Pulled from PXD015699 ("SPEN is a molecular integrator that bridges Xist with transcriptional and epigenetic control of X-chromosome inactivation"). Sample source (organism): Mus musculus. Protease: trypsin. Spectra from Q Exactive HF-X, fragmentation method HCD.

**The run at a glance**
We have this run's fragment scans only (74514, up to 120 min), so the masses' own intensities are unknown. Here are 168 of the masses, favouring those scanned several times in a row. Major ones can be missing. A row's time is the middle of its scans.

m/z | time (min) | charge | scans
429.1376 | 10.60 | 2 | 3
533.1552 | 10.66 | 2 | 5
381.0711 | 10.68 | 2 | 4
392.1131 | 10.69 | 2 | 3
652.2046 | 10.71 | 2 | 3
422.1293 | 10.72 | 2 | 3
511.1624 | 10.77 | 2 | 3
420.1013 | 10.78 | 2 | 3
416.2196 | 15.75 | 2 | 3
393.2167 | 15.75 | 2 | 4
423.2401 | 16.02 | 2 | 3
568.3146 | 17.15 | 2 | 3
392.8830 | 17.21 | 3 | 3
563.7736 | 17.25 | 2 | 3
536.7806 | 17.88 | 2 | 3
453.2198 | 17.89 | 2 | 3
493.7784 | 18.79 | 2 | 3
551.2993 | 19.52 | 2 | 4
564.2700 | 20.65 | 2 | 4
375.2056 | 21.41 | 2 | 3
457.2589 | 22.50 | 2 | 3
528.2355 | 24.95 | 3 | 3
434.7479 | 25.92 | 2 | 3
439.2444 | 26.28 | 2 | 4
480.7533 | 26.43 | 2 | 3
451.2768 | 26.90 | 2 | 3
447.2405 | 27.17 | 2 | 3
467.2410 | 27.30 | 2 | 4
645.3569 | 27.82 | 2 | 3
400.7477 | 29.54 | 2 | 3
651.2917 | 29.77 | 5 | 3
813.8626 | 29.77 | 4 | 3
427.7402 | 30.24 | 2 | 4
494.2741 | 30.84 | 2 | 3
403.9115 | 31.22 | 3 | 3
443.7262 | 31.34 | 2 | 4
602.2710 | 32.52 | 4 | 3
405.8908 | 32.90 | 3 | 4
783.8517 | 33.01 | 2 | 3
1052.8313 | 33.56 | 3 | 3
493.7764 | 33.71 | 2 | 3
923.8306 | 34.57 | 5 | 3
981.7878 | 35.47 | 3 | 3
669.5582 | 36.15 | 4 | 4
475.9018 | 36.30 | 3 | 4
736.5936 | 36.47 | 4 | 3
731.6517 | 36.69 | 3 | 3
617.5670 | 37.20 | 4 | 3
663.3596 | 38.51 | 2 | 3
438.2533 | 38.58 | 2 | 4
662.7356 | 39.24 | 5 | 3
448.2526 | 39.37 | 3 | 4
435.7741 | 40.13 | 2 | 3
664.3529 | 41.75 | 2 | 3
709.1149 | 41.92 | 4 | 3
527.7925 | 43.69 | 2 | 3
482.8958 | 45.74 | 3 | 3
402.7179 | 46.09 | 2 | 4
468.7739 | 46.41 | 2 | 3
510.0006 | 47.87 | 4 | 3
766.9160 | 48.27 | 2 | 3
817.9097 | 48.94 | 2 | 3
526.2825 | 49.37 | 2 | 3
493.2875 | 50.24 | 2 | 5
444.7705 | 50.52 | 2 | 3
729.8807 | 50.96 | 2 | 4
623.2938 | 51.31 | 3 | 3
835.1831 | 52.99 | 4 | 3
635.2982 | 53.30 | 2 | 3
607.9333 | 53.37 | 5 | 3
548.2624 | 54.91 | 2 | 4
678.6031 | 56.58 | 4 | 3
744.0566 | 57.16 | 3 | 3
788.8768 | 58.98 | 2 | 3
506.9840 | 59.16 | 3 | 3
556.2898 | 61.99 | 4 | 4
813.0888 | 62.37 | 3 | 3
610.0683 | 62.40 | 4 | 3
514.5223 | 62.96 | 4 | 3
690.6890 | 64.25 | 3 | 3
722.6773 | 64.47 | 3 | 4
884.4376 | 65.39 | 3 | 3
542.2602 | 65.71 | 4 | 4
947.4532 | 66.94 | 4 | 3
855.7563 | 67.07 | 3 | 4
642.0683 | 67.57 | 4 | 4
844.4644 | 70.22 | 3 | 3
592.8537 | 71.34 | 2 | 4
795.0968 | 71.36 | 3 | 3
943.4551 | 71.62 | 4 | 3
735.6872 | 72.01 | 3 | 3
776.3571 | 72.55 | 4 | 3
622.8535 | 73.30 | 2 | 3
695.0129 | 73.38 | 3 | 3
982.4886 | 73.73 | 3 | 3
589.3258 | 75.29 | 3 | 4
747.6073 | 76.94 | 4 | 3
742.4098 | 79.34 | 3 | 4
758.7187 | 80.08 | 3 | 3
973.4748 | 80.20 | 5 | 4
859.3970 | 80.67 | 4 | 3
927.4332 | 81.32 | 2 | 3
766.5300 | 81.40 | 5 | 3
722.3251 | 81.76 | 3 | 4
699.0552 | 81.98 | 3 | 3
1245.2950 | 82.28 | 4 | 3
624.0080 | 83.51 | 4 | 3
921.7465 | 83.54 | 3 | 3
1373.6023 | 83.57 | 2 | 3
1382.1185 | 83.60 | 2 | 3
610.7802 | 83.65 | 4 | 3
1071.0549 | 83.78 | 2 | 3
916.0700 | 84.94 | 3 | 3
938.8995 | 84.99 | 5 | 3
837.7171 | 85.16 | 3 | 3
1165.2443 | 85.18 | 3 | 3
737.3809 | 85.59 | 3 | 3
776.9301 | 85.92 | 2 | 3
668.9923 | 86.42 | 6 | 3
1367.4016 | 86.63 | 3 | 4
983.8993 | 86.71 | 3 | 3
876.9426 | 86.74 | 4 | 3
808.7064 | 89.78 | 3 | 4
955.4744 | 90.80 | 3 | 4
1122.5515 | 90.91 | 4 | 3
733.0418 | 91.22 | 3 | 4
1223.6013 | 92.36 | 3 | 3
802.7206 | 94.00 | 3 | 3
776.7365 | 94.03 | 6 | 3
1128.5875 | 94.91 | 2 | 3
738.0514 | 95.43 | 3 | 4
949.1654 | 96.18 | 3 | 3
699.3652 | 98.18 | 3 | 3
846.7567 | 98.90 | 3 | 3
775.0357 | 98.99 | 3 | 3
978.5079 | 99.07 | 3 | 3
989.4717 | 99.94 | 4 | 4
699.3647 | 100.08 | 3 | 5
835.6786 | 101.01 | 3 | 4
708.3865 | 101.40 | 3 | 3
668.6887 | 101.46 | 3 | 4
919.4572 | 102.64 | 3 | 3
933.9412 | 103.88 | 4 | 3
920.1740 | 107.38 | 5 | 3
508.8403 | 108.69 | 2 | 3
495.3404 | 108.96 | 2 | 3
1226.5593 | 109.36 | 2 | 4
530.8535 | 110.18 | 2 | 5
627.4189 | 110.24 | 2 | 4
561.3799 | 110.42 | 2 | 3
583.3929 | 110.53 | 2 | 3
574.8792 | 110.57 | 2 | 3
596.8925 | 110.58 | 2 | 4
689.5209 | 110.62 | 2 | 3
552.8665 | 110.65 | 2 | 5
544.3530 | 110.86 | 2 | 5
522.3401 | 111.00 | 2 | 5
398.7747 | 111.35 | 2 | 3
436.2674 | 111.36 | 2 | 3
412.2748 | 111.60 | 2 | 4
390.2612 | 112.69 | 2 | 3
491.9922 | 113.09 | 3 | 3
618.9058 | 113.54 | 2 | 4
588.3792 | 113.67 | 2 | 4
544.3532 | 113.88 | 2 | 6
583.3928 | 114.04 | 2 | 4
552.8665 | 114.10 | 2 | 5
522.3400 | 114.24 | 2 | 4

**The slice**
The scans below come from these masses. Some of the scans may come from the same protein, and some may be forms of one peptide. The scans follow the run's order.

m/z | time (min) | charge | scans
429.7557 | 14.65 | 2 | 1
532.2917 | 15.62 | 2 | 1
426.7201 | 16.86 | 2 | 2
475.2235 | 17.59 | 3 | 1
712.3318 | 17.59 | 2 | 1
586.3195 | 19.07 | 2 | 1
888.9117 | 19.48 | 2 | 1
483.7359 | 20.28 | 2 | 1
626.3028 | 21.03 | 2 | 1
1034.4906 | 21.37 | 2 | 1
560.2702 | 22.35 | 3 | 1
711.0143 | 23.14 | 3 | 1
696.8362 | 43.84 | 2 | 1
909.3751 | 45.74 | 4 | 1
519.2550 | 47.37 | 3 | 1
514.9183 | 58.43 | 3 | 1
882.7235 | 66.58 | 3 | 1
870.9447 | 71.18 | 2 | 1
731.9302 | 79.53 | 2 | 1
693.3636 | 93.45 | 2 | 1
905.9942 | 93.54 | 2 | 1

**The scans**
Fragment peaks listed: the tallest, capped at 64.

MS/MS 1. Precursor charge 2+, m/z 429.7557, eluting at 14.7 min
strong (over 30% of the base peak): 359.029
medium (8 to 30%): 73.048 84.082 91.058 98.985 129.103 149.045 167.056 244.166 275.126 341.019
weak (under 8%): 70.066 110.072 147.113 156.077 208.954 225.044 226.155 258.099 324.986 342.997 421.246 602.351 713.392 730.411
Potential peptides:
1. KQEKTPK, probability 0.90
From: Bcl-2-associated transcription factor 1 (Bclaf1, Q8K019) (or a close relative)
Fragment matches:
ion	m/z
y_1	147.113
y_2	244.166
y_5	602.351
y_6	730.411
y_1-H2O	129.103
y_2-H2O	226.155
y_6-NH3	713.392
p-NH3 2+	421.246
imm(P)	70.066
imm(K-NH3)	84.082

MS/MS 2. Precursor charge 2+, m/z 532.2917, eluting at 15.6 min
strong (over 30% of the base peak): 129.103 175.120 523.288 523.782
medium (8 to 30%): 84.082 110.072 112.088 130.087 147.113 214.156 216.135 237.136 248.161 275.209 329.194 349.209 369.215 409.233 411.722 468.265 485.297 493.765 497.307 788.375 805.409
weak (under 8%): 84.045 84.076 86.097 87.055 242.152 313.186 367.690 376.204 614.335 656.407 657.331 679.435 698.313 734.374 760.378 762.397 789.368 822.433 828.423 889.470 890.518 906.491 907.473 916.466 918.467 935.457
Potential peptides:
1. QIAHERGPR, probability 0.99
From: Nuclear receptor co-repressor 2 (Ncor2, F6SK53)
Fragment matches:
ion	m/z
y_1	175.120
y_3	329.194
y_4	485.297
y_5	614.335
y_6 2+	376.204
y_7	822.433
y_7 2+	411.722
y_8 2+	468.265
b_2	242.152
b_3	313.186
b_8	889.470
y_6-NH3	734.374
y_6-NH3 2+	367.690
y_7-NH3	805.409
a_2	214.156
p-H2O 2+	523.288
p-NH3 2+	523.782
imm(E-H2O)	84.045
imm(L/I)	86.097
imm(H)	110.072
imm(R-NH3)	112.088

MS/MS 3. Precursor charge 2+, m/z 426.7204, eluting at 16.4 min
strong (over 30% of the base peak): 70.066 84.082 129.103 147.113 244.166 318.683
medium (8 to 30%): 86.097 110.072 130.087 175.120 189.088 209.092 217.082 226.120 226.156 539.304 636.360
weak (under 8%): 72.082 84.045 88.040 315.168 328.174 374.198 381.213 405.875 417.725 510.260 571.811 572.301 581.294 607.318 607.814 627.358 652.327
Potential peptides:
1. SEPLNHR, probability 0.35
2. another sequence or form, probability 0.65
From: Zinc finger protein 652 (Znf652, Q5DU09), if the peptide is right
Fragment matches:
ion	m/z
y_1	175.120
y_4	539.304
y_5	636.360
y_5 2+	318.683
b_2	217.082
y_6-H2O 2+	374.198
a_2	189.088
imm(P)	70.066
imm(E-H2O)	84.045
imm(L/I)	86.097
imm(H)	110.072

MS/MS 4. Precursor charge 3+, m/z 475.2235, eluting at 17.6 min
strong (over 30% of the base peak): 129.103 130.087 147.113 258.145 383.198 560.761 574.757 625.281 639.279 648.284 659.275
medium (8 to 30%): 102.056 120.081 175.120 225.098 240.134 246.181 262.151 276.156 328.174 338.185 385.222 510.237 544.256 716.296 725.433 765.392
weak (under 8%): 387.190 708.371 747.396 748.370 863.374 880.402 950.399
Potential peptides:
1. GNRESDGFREEK, probability 0.99
From: Bcl-2-associated transcription factor 1 (Bclaf1, Q8K019)
Fragment matches:
ion	m/z
y_1	147.113
y_2	276.156
y_5	708.371
y_6	765.392
y_6 2+	383.198
b_3	328.174
b_6	659.275
b_7	716.296
b_8	863.374
b_9 2+	510.237
b_10 2+	574.757
b_11 2+	639.279
y_1-H2O	129.103
y_1-NH3	130.087
y_2-H2O	258.145
y_3-H2O	387.190
y_6-NH3	748.370
imm(E)	102.056
imm(F)	120.081

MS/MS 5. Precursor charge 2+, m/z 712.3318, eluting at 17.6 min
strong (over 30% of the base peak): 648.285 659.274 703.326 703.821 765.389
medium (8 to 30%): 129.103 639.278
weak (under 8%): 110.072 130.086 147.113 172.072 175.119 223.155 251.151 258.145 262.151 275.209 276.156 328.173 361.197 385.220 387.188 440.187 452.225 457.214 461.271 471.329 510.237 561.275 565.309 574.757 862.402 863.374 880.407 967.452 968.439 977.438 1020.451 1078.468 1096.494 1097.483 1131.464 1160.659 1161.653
Same neutral mass as scan 4, at another charge and at about the same time. The peaks in common include scan 4's b_3, b_6, b_9 2+, b_10 2+, b_11 2+, y_1, y_2 and y_6.
Potential peptides:
1. GNRESDGFREEK, probability 0.99
From: Bcl-2-associated transcription factor 1 (Bclaf1, Q8K019)
Fragment matches:
ion	m/z
y_1	147.113
y_2	276.156
y_6	765.389
y_8	967.452
y_9	1096.494
b_2	172.072
b_3	328.173
b_4	457.214
b_6	659.274
b_9 2+	510.237
b_10 2+	574.757
b_11 2+	639.278
y_1-H2O	129.103
y_1-NH3	130.086
y_2-H2O	258.145
y_3-H2O	387.188
y_7-H2O	862.402
b_4-NH3	440.187
p-H2O 2+	703.326
p-NH3 2+	703.821
int GFR	361.197

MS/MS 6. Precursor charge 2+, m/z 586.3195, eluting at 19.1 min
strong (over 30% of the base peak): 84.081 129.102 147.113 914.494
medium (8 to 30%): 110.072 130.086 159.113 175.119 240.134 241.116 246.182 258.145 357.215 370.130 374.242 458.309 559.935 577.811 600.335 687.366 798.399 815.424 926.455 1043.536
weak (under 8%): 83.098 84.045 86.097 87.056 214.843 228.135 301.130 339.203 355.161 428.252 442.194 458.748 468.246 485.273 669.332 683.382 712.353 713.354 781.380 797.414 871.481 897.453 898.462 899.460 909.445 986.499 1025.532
Potential peptides:
1. KEVQSPEQVK, probability 0.99
From: Bcl-2-associated transcription factor 1 (Bclaf1, Q8K019)
Fragment matches:
ion	m/z
y_1	147.113
y_2	246.182
y_3	374.242
y_5	600.335
y_6	687.366
y_7	815.424
y_8	914.494
y_9	1043.536
b_2	258.145
b_3	357.215
b_4	485.273
b_7	798.399
b_8	926.455
b_9	1025.532
y_1-H2O	129.102
y_1-NH3	130.086
y_7-H2O	797.414
b_2-H2O	240.134
b_2-NH3	241.116
b_3-H2O	339.203
b_4-NH3	468.246
b_7-NH3	781.380
a_8	898.462
p-NH3 2+	577.811
int VQ	228.135
int PEQ	355.161
int QSPE	442.194
imm(E-H2O)	84.045
imm(K-NH3)	84.081
a_8 isotope	899.460

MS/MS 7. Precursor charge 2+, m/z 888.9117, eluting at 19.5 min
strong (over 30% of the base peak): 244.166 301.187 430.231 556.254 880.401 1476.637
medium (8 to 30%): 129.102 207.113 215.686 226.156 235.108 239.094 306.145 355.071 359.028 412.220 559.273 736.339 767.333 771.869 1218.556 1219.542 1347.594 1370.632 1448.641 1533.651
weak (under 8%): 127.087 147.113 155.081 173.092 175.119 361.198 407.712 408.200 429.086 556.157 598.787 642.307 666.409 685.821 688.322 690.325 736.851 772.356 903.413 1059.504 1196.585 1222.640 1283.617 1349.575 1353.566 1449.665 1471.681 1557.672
Potential peptides:
1. SFATSSHRNTEEEGPK, probability 0.99
From: Bcl-2-associated transcription factor 1 (Bclaf1, Q8K019)
Fragment matches:
ion	m/z
y_1	147.113
y_2	244.166
y_3	301.187
y_4	430.231
y_5	559.273
y_6	688.322
y_8	903.413
y_9	1059.504
y_10 2+	598.787
y_11 2+	642.307
y_12	1370.632
y_12 2+	685.821
y_13	1471.681
y_13 2+	736.339
y_14 2+	771.869
b_2	235.108
b_3	306.145
b_11	1218.556
b_12	1347.594
b_13	1476.637
b_14	1533.651
b_14 2+	767.333
y_1-H2O	129.102
y_2-H2O	226.156
y_4-H2O	412.220
a_2	207.113
a_13	1448.641
p-NH3 2+	880.401
int GP-CO	127.087
int GP	155.081
int AT	173.092

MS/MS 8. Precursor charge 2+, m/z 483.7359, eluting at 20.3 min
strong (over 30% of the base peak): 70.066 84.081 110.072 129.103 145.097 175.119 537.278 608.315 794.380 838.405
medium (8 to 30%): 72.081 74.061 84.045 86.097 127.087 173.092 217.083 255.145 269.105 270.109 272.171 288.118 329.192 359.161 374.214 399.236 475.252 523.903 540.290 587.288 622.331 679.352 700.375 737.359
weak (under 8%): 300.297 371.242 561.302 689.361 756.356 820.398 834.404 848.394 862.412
Potential peptides:
1. ATDAAYQAR, probability 0.99
From: Bromodomain-containing protein 8 (Brd8, Q8R3B7)
Fragment matches:
ion	m/z
y_1	175.119
y_3	374.214
y_4	537.278
y_5	608.315
y_6	679.352
y_7	794.380
b_2	173.092
b_3	288.118
b_3-H2O	270.109
a_2	145.097
imm(T)	74.061
imm(Q-NH3)	84.045

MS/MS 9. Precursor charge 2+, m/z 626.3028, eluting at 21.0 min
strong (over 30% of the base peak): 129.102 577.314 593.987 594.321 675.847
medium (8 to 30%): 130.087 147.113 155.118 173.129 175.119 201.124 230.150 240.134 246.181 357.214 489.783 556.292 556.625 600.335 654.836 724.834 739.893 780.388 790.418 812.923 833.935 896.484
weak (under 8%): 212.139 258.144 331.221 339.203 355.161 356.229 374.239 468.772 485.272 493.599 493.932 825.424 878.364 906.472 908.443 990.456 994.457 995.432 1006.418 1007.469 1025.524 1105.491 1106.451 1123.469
Against scan 6, this peptide measures about 79.97 Da heavier. The peaks in common include scan 6's b_2, b_3, b_4, y_1, y_2, y_3 and y_5. Moved by the same mass: scan 6's b_7 to 878.364, b_8 to 1006.418, b_9 to 1105.491, y_8 to 994.457.
Potential peptides:
1. KEVQS(ph)PEQVK, probability 0.98
From: Bcl-2-associated transcription factor 1 (Bclaf1, Q8K019)
Fragment matches:
ion	m/z
y_1	147.113
y_2	246.181
y_3	374.239
y_5	600.335
y_8	994.457
b_2	258.144
b_3	357.214
b_4	485.272
b_7	878.364
b_8	1006.418
b_9	1105.491
y_1-H2O	129.102
y_1-NH3	130.087
y_3-H2O	356.229
y_8-H3PO4	896.484
y_9-H3PO4	1025.524
b_2-H2O	240.134
b_3-H2O	339.203
b_7-H3PO4	780.388
b_8-H3PO4	908.443
a_2	230.150
p-H3PO4 2+	577.314
int PEQ	355.161

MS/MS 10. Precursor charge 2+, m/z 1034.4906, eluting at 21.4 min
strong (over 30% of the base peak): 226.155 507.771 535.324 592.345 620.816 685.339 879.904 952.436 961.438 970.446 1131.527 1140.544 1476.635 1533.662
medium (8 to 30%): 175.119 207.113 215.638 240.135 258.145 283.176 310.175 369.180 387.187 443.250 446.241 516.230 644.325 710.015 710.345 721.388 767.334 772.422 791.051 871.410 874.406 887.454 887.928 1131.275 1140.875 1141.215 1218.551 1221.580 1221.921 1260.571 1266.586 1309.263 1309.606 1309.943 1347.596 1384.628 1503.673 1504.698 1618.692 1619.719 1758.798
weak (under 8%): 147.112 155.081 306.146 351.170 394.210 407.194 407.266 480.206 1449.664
Against scan 7, this peptide measures about 291.16 Da heavier. The peaks in common include scan 7's b_3, b_11, b_12, b_13, b_14, b_14 2+ and y_1. Shifted by that mass: scan 7's y_2 to 535.324 (y_4 here), y_3 to 592.345 (y_5 here), y_4 to 721.388 (y_6 here).
Potential peptides:
1. SFATSSHRNTEEEGPKYK, probability 0.99
From: Bcl-2-associated transcription factor 1 (Bclaf1, Q8K019)
Fragment matches:
ion	m/z
y_1	147.112
y_2	310.175
y_4	535.324
y_5	592.345
y_6	721.388
b_3	306.146
b_4	407.194
b_8	874.406
b_11	1218.551
b_12	1347.596
b_13	1476.635
b_14	1533.662
b_14 2+	767.334
b_16	1758.798
b_16 2+	879.904
b_17 2+	961.438
b_9-H2O	970.446
b_17-H2O 2+	952.436
a_2	207.113
int GP	155.081
int PK	226.155
int GPK	283.176
int GPKY	446.241

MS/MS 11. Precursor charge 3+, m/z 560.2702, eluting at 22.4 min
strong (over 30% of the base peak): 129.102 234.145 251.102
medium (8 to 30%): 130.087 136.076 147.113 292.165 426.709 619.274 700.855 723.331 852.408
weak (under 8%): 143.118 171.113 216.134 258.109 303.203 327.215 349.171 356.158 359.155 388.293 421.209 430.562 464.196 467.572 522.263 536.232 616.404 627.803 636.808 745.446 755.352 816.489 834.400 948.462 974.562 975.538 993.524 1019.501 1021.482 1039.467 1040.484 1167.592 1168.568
Potential peptides:
1. DYKEYKPYKDDSK, probability 0.99
From: Bcl-2-associated transcription factor 1 (Bclaf1, Q8K019)
Fragment matches:
ion	m/z
y_1	147.113
y_2	234.145
y_3	349.171
y_4	464.196
y_6	755.352
y_7	852.408
y_7 2+	426.709
y_10 2+	636.808
y_11 2+	700.855
y_11 3+	467.572
b_4	536.232
b_11 2+	723.331
y_1-H2O	129.102
y_1-NH3	130.087
y_2-H2O	216.134
y_7-H2O	834.400
y_10-H2O 2+	627.803
a_2	251.102
int YK	292.165
int KDD	359.155
int YKE	421.209
int PYKDD	619.274
imm(Y)	136.076

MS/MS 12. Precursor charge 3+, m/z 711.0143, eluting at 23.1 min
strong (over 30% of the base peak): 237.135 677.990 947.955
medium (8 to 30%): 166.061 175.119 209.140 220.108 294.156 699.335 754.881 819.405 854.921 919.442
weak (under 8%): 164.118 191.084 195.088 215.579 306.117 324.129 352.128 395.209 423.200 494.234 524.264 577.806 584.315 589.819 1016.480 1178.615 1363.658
Potential peptides:
1. VHGEAEGAPEALGREHTSQR, probability 0.90
From: Transcription factor 7 (Tcf7, Q00417)
Fragment matches:
ion	m/z
y_1	175.119
y_10 2+	577.806
y_14 2+	754.881
y_15 2+	819.405
y_16 2+	854.921
y_17 2+	919.442
y_18 2+	947.955
y_19 2+	1016.480
y_19 3+	677.990
b_2	237.135
b_3	294.156
b_4	423.200
b_5	494.234
a_2	209.140
int HG	195.088
int HGE-H2O	306.117
int HGE	324.129

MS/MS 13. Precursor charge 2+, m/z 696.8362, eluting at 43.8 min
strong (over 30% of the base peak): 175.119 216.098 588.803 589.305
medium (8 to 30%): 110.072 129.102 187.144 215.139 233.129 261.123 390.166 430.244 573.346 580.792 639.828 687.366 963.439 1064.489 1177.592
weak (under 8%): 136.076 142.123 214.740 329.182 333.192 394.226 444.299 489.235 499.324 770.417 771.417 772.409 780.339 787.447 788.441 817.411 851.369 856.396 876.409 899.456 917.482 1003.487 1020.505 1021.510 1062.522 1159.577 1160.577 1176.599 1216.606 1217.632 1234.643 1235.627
Potential peptides:
1. TNLTSSTEEPWK, probability 0.90
From: Lysine-specific demethylase 6A (Kdm6a, O70546)
Fragment matches:
ion	m/z
y_2	333.192
y_3	430.244
y_7	876.409
y_9	1064.489
b_2	216.098
b_3	329.182
y_1-H2O	129.102

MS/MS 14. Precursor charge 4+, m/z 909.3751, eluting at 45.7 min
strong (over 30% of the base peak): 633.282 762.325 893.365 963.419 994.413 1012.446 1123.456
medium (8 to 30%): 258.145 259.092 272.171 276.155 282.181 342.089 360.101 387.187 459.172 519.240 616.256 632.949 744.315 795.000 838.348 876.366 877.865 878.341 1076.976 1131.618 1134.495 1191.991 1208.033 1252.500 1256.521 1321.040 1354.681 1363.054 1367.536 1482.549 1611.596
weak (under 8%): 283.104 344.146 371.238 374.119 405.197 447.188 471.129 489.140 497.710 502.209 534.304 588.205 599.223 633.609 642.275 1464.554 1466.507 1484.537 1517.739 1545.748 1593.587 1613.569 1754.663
Potential peptides:
1. SGSS(ph)PKWTHDKYQGDGIVEDDEETMENNEEK, probability 0.50
2. SGSSPKWTHDKY(ph)QGDGIVEDDEETMENNEEK, probability 0.15
3. SGS(ph)SPKWTHDKYQGDGIVEDDEETMENNEEK, probability 0.10
4. another sequence or form, probability 0.25
Same sequence; the site is what is uncertain.
From: Bcl-2-associated transcription factor 1 (Bclaf1, Q8K019), if the peptide is right
Fragment matches, assuming the first:
ion	m/z
y_2	276.155
y_3	405.197
y_4	519.240
y_5	633.282
y_6	762.325
y_7	893.365
y_7 2+	447.188
y_8	994.413
y_8 2+	497.710
y_9	1123.456
y_10	1252.500
y_11	1367.536
y_12	1482.549
y_13	1611.596
b_15 2+	877.865
b_17 3+	642.275
b_18 2+	1012.446
b_19 2+	1076.976
b_21 2+	1191.991
b_21 3+	795.000
b_22 2+	1256.521
b_23 2+	1321.040
y_2-H2O	258.145
y_3-H2O	387.187
y_4-NH3	502.209
y_5-NH3	616.256
y_6-H2O	744.315
y_12-H2O	1464.554
y_13-H2O	1593.587
b_24-NH3 2+	1363.054
int EE	259.092
int VED	344.146
int EDD	360.101
int DEE	374.119
int VEDD	459.172

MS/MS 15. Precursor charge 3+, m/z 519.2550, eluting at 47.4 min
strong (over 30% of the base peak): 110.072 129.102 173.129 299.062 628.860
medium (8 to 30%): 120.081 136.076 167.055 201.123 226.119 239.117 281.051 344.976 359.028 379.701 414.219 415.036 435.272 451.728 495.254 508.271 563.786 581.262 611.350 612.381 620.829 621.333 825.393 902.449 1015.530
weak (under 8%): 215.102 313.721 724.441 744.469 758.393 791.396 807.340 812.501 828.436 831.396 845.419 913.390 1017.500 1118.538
Potential peptides:
1. EADPQLGSHADLFR, probability 0.99
From: Polycomb protein SCMH1 (Scmh1, Q8K214)
Fragment matches:
ion	m/z
y_3	435.272
y_5	621.333
y_6	758.393
y_6 2+	379.701
y_7	845.419
y_8	902.449
y_8 2+	451.728
y_9	1015.530
y_9 2+	508.271
y_11 2+	620.829
y_11 3+	414.219
y_10-NH3 2+	563.786
imm(H)	110.072
imm(F)	120.081

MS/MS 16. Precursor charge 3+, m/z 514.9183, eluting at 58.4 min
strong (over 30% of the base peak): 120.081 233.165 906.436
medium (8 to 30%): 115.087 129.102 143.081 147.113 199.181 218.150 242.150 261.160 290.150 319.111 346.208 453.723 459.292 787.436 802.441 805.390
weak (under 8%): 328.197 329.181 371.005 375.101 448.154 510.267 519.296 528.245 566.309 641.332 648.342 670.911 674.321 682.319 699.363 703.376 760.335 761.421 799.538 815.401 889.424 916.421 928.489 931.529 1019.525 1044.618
Potential peptides: no reliable match

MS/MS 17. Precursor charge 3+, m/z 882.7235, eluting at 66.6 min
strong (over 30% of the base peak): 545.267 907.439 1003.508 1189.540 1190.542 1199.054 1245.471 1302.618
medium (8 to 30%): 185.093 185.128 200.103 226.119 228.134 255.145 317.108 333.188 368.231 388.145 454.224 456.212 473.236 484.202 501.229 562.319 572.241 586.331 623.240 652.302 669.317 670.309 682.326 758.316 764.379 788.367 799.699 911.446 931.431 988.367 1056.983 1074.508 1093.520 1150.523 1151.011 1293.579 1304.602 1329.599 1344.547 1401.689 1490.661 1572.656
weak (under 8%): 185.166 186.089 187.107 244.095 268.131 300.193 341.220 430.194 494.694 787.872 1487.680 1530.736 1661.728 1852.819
Potential peptides:
1. GRADGDWDDQEVLDYFSDKESAK, probability 0.99
From: Bcl-2-associated transcription factor 1 (Bclaf1, Q8K019)
Fragment matches:
ion	m/z
y_5	562.319
y_7	764.379
y_8	911.446
y_9	1074.508
y_10	1189.540
y_11	1302.618
y_12	1401.689
y_13	1530.736
b_6	572.241
b_7	758.316
b_9	988.367
b_9 2+	494.694
b_11	1245.471
b_11 2+	623.240
b_12	1344.547
b_14	1572.656
int ADG	244.095
y_10 isotope	1190.542
Probable second peptide in the scan: ASDNLSVLAAGMPSTSYSLSSHQEWPQHPDSAR (4+), giving y_3 333.188, b_4 388.145, b_5 501.229, y_5 545.267, y_6 682.326, y_8 907.439, y_9 1093.520, y_12 1487.680

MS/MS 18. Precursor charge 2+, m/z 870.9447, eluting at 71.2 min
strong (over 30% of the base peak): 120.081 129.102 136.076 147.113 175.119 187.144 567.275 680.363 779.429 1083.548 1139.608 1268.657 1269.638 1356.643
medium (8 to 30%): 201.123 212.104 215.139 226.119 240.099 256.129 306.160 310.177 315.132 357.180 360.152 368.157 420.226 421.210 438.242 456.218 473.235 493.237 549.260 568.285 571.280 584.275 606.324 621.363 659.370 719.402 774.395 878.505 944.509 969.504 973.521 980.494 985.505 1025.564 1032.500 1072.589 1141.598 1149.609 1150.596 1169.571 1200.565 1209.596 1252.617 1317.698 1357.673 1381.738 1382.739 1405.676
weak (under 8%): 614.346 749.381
Potential peptides:
1. TSGNLENFVVLEQYK, probability 0.99
From: Lysine-specific demethylase 6A (Kdm6a, O70546) (or a close relative)
Fragment matches:
ion	m/z
y_1	147.113
y_2	310.177
y_3	438.242
y_4	567.275
y_5	680.363
y_6	779.429
y_7	878.505
y_8	1025.564
y_9	1139.608
y_10	1268.657
y_11	1381.738
b_4	360.152
b_5	473.235
y_1-H2O	129.102
y_3-H2O	420.226
y_3-NH3	421.210
y_4-H2O	549.260
b_6-H2O	584.275
int NLE	357.180
imm(F)	120.081
imm(Y)	136.076
y_11 isotope	1382.739
Probable second peptide in the scan: VSSLSWNSYILSSGSR (2+), giving y_1 175.119, y_5 493.237, y_6 606.324, y_7 719.402, y_9 969.504, y_10 1083.548

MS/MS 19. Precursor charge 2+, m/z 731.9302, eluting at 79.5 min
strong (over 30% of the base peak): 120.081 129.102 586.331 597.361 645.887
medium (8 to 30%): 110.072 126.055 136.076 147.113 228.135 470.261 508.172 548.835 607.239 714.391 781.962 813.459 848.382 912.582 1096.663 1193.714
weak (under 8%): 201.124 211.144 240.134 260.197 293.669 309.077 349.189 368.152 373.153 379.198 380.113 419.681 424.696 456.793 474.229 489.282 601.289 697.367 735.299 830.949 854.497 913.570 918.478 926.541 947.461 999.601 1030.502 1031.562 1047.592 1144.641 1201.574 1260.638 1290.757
Potential peptides:
1. ATPPPSPLLSELLK, probability 0.99
From: Bromodomain-containing protein 8 (Brd8, Q8R3B7)
Fragment matches:
ion	m/z
y_1	147.113
y_2	260.197
y_8	912.582
y_8 2+	456.793
y_9	999.601
y_10	1096.663
y_10 2+	548.835
y_11	1193.714
y_11 2+	597.361
y_12	1290.757
y_12 2+	645.887
y_1-H2O	129.102
b_4-H2O	349.189
int LS	201.124
int PL	211.144
int PPPS	379.198

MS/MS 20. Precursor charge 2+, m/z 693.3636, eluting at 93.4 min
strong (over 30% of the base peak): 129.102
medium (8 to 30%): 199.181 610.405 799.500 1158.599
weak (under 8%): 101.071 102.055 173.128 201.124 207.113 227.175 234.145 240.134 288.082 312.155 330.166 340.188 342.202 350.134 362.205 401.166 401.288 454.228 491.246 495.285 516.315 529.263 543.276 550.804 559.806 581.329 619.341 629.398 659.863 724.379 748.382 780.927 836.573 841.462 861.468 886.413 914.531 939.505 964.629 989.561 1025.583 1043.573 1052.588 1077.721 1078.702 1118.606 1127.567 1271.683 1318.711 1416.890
Potential peptides: none found

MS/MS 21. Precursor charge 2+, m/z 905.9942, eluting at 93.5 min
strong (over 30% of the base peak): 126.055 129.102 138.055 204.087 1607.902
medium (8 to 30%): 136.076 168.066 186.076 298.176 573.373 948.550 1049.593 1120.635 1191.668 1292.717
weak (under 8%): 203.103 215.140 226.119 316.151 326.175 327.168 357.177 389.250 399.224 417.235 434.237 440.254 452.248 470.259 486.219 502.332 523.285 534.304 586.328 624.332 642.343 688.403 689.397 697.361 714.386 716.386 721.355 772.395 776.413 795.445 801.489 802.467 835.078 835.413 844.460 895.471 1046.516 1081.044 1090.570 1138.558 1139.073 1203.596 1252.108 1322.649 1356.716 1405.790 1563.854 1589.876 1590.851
Potential peptides:
1. TTLTAATFIDAIITR plus O-linked sugar of composition HexNAc1 (+203.079 Da), site not determined, probability 0.90
From: Nuclear receptor co-repressor 2 (Ncor2, F6SK53)
Fragment matches:
ion	m/z
y_3	389.250
y_4	502.332
y_5	573.373
y_6	688.403
y_7	801.489
y_8	948.550
y_9	1049.593
y_10	1120.635
y_11	1191.668
y_12	1292.717
y_13	1405.790
b_2	203.103
b_4	417.235
b_3-H2O	298.176
b_4-H2O	399.224
b_5-H2O	470.259
b_7-H2O	642.343
HexNAc fragment oxonium	138.055
HexNAc-2H2O oxonium	168.066
HexNAc-H2O oxonium	186.076
HexNAc oxonium	204.087
Y0	1607.902
int TL	215.140

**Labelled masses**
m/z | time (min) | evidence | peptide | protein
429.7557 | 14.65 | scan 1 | KQEKTPK | Bclaf1 (or a close relative)
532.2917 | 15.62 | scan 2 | QIAHERGPR | Ncor2
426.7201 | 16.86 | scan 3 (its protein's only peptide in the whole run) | SEPLNHR (only a guess) | Znf652, if the peptide is right (rests on one peptide)
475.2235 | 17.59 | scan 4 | GNRESDGFREEK | Bclaf1
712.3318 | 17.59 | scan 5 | GNRESDGFREEK | Bclaf1
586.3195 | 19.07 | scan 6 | KEVQSPEQVK | Bclaf1
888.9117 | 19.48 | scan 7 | SFATSSHRNTEEEGPK | Bclaf1
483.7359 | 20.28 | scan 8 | ATDAAYQAR | Brd8
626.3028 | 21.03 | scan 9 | KEVQS(ph)PEQVK | Bclaf1
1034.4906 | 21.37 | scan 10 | SFATSSHRNTEEEGPKYK | Bclaf1
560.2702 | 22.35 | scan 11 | DYKEYKPYKDDSK | Bclaf1
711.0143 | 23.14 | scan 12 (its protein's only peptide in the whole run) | VHGEAEGAPEALGREHTSQR | Tcf7 (rests on one peptide)
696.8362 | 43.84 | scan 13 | TNLTSSTEEPWK | Kdm6a
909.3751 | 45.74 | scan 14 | SGSS(ph)PKWTHDKYQGDGIVEDDEETMENNEEK (uncertain) | Bclaf1, if the peptide is right
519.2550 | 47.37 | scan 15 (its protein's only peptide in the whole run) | EADPQLGSHADLFR | Scmh1 (rests on one peptide)
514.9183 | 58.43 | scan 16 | unknown | -
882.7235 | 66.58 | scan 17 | GRADGDWDDQEVLDYFSDKESAK | Bclaf1
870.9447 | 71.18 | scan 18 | TSGNLENFVVLEQYK | Kdm6a (or a close relative)
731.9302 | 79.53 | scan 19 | ATPPPSPLLSELLK | Brd8
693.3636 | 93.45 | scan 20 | unknown | -
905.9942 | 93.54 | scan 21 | TTLTAATFIDAIITR, carrying O-linked sugar of composition HexNAc1 (+203.079 Da) at an undetermined site | Ncor2

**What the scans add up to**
- Scans 1, 4, 5, 6, 7, 9, 10, 11 and 17: 7 peptides of Bcl-2-associated transcription factor 1 (Bclaf1, Q8K019). These scans cover residues 367-389, 420-437, 444-455, 490-499 and 720-739 of its 919 residues. 1 of the peptides could also come from a close relative. Scan 14 may belong here too.
- Scans 2 and 21: 2 peptides of Nuclear receptor co-repressor 2 (Ncor2, F6SK53). These scans cover residues 44-67 of its 214 residues.
- Scans 8 and 19: 2 peptides of Bromodomain-containing protein 8 (Brd8, Q8R3B7). These scans cover residues 162-170 and 263-276 of its 951 residues.
- Scans 13 and 18: 2 peptides of Lysine-specific demethylase 6A (Kdm6a, O70546). These scans cover residues 622-633 and 1365-1379 of its 1401 residues. 1 of the peptides could also come from a close relative.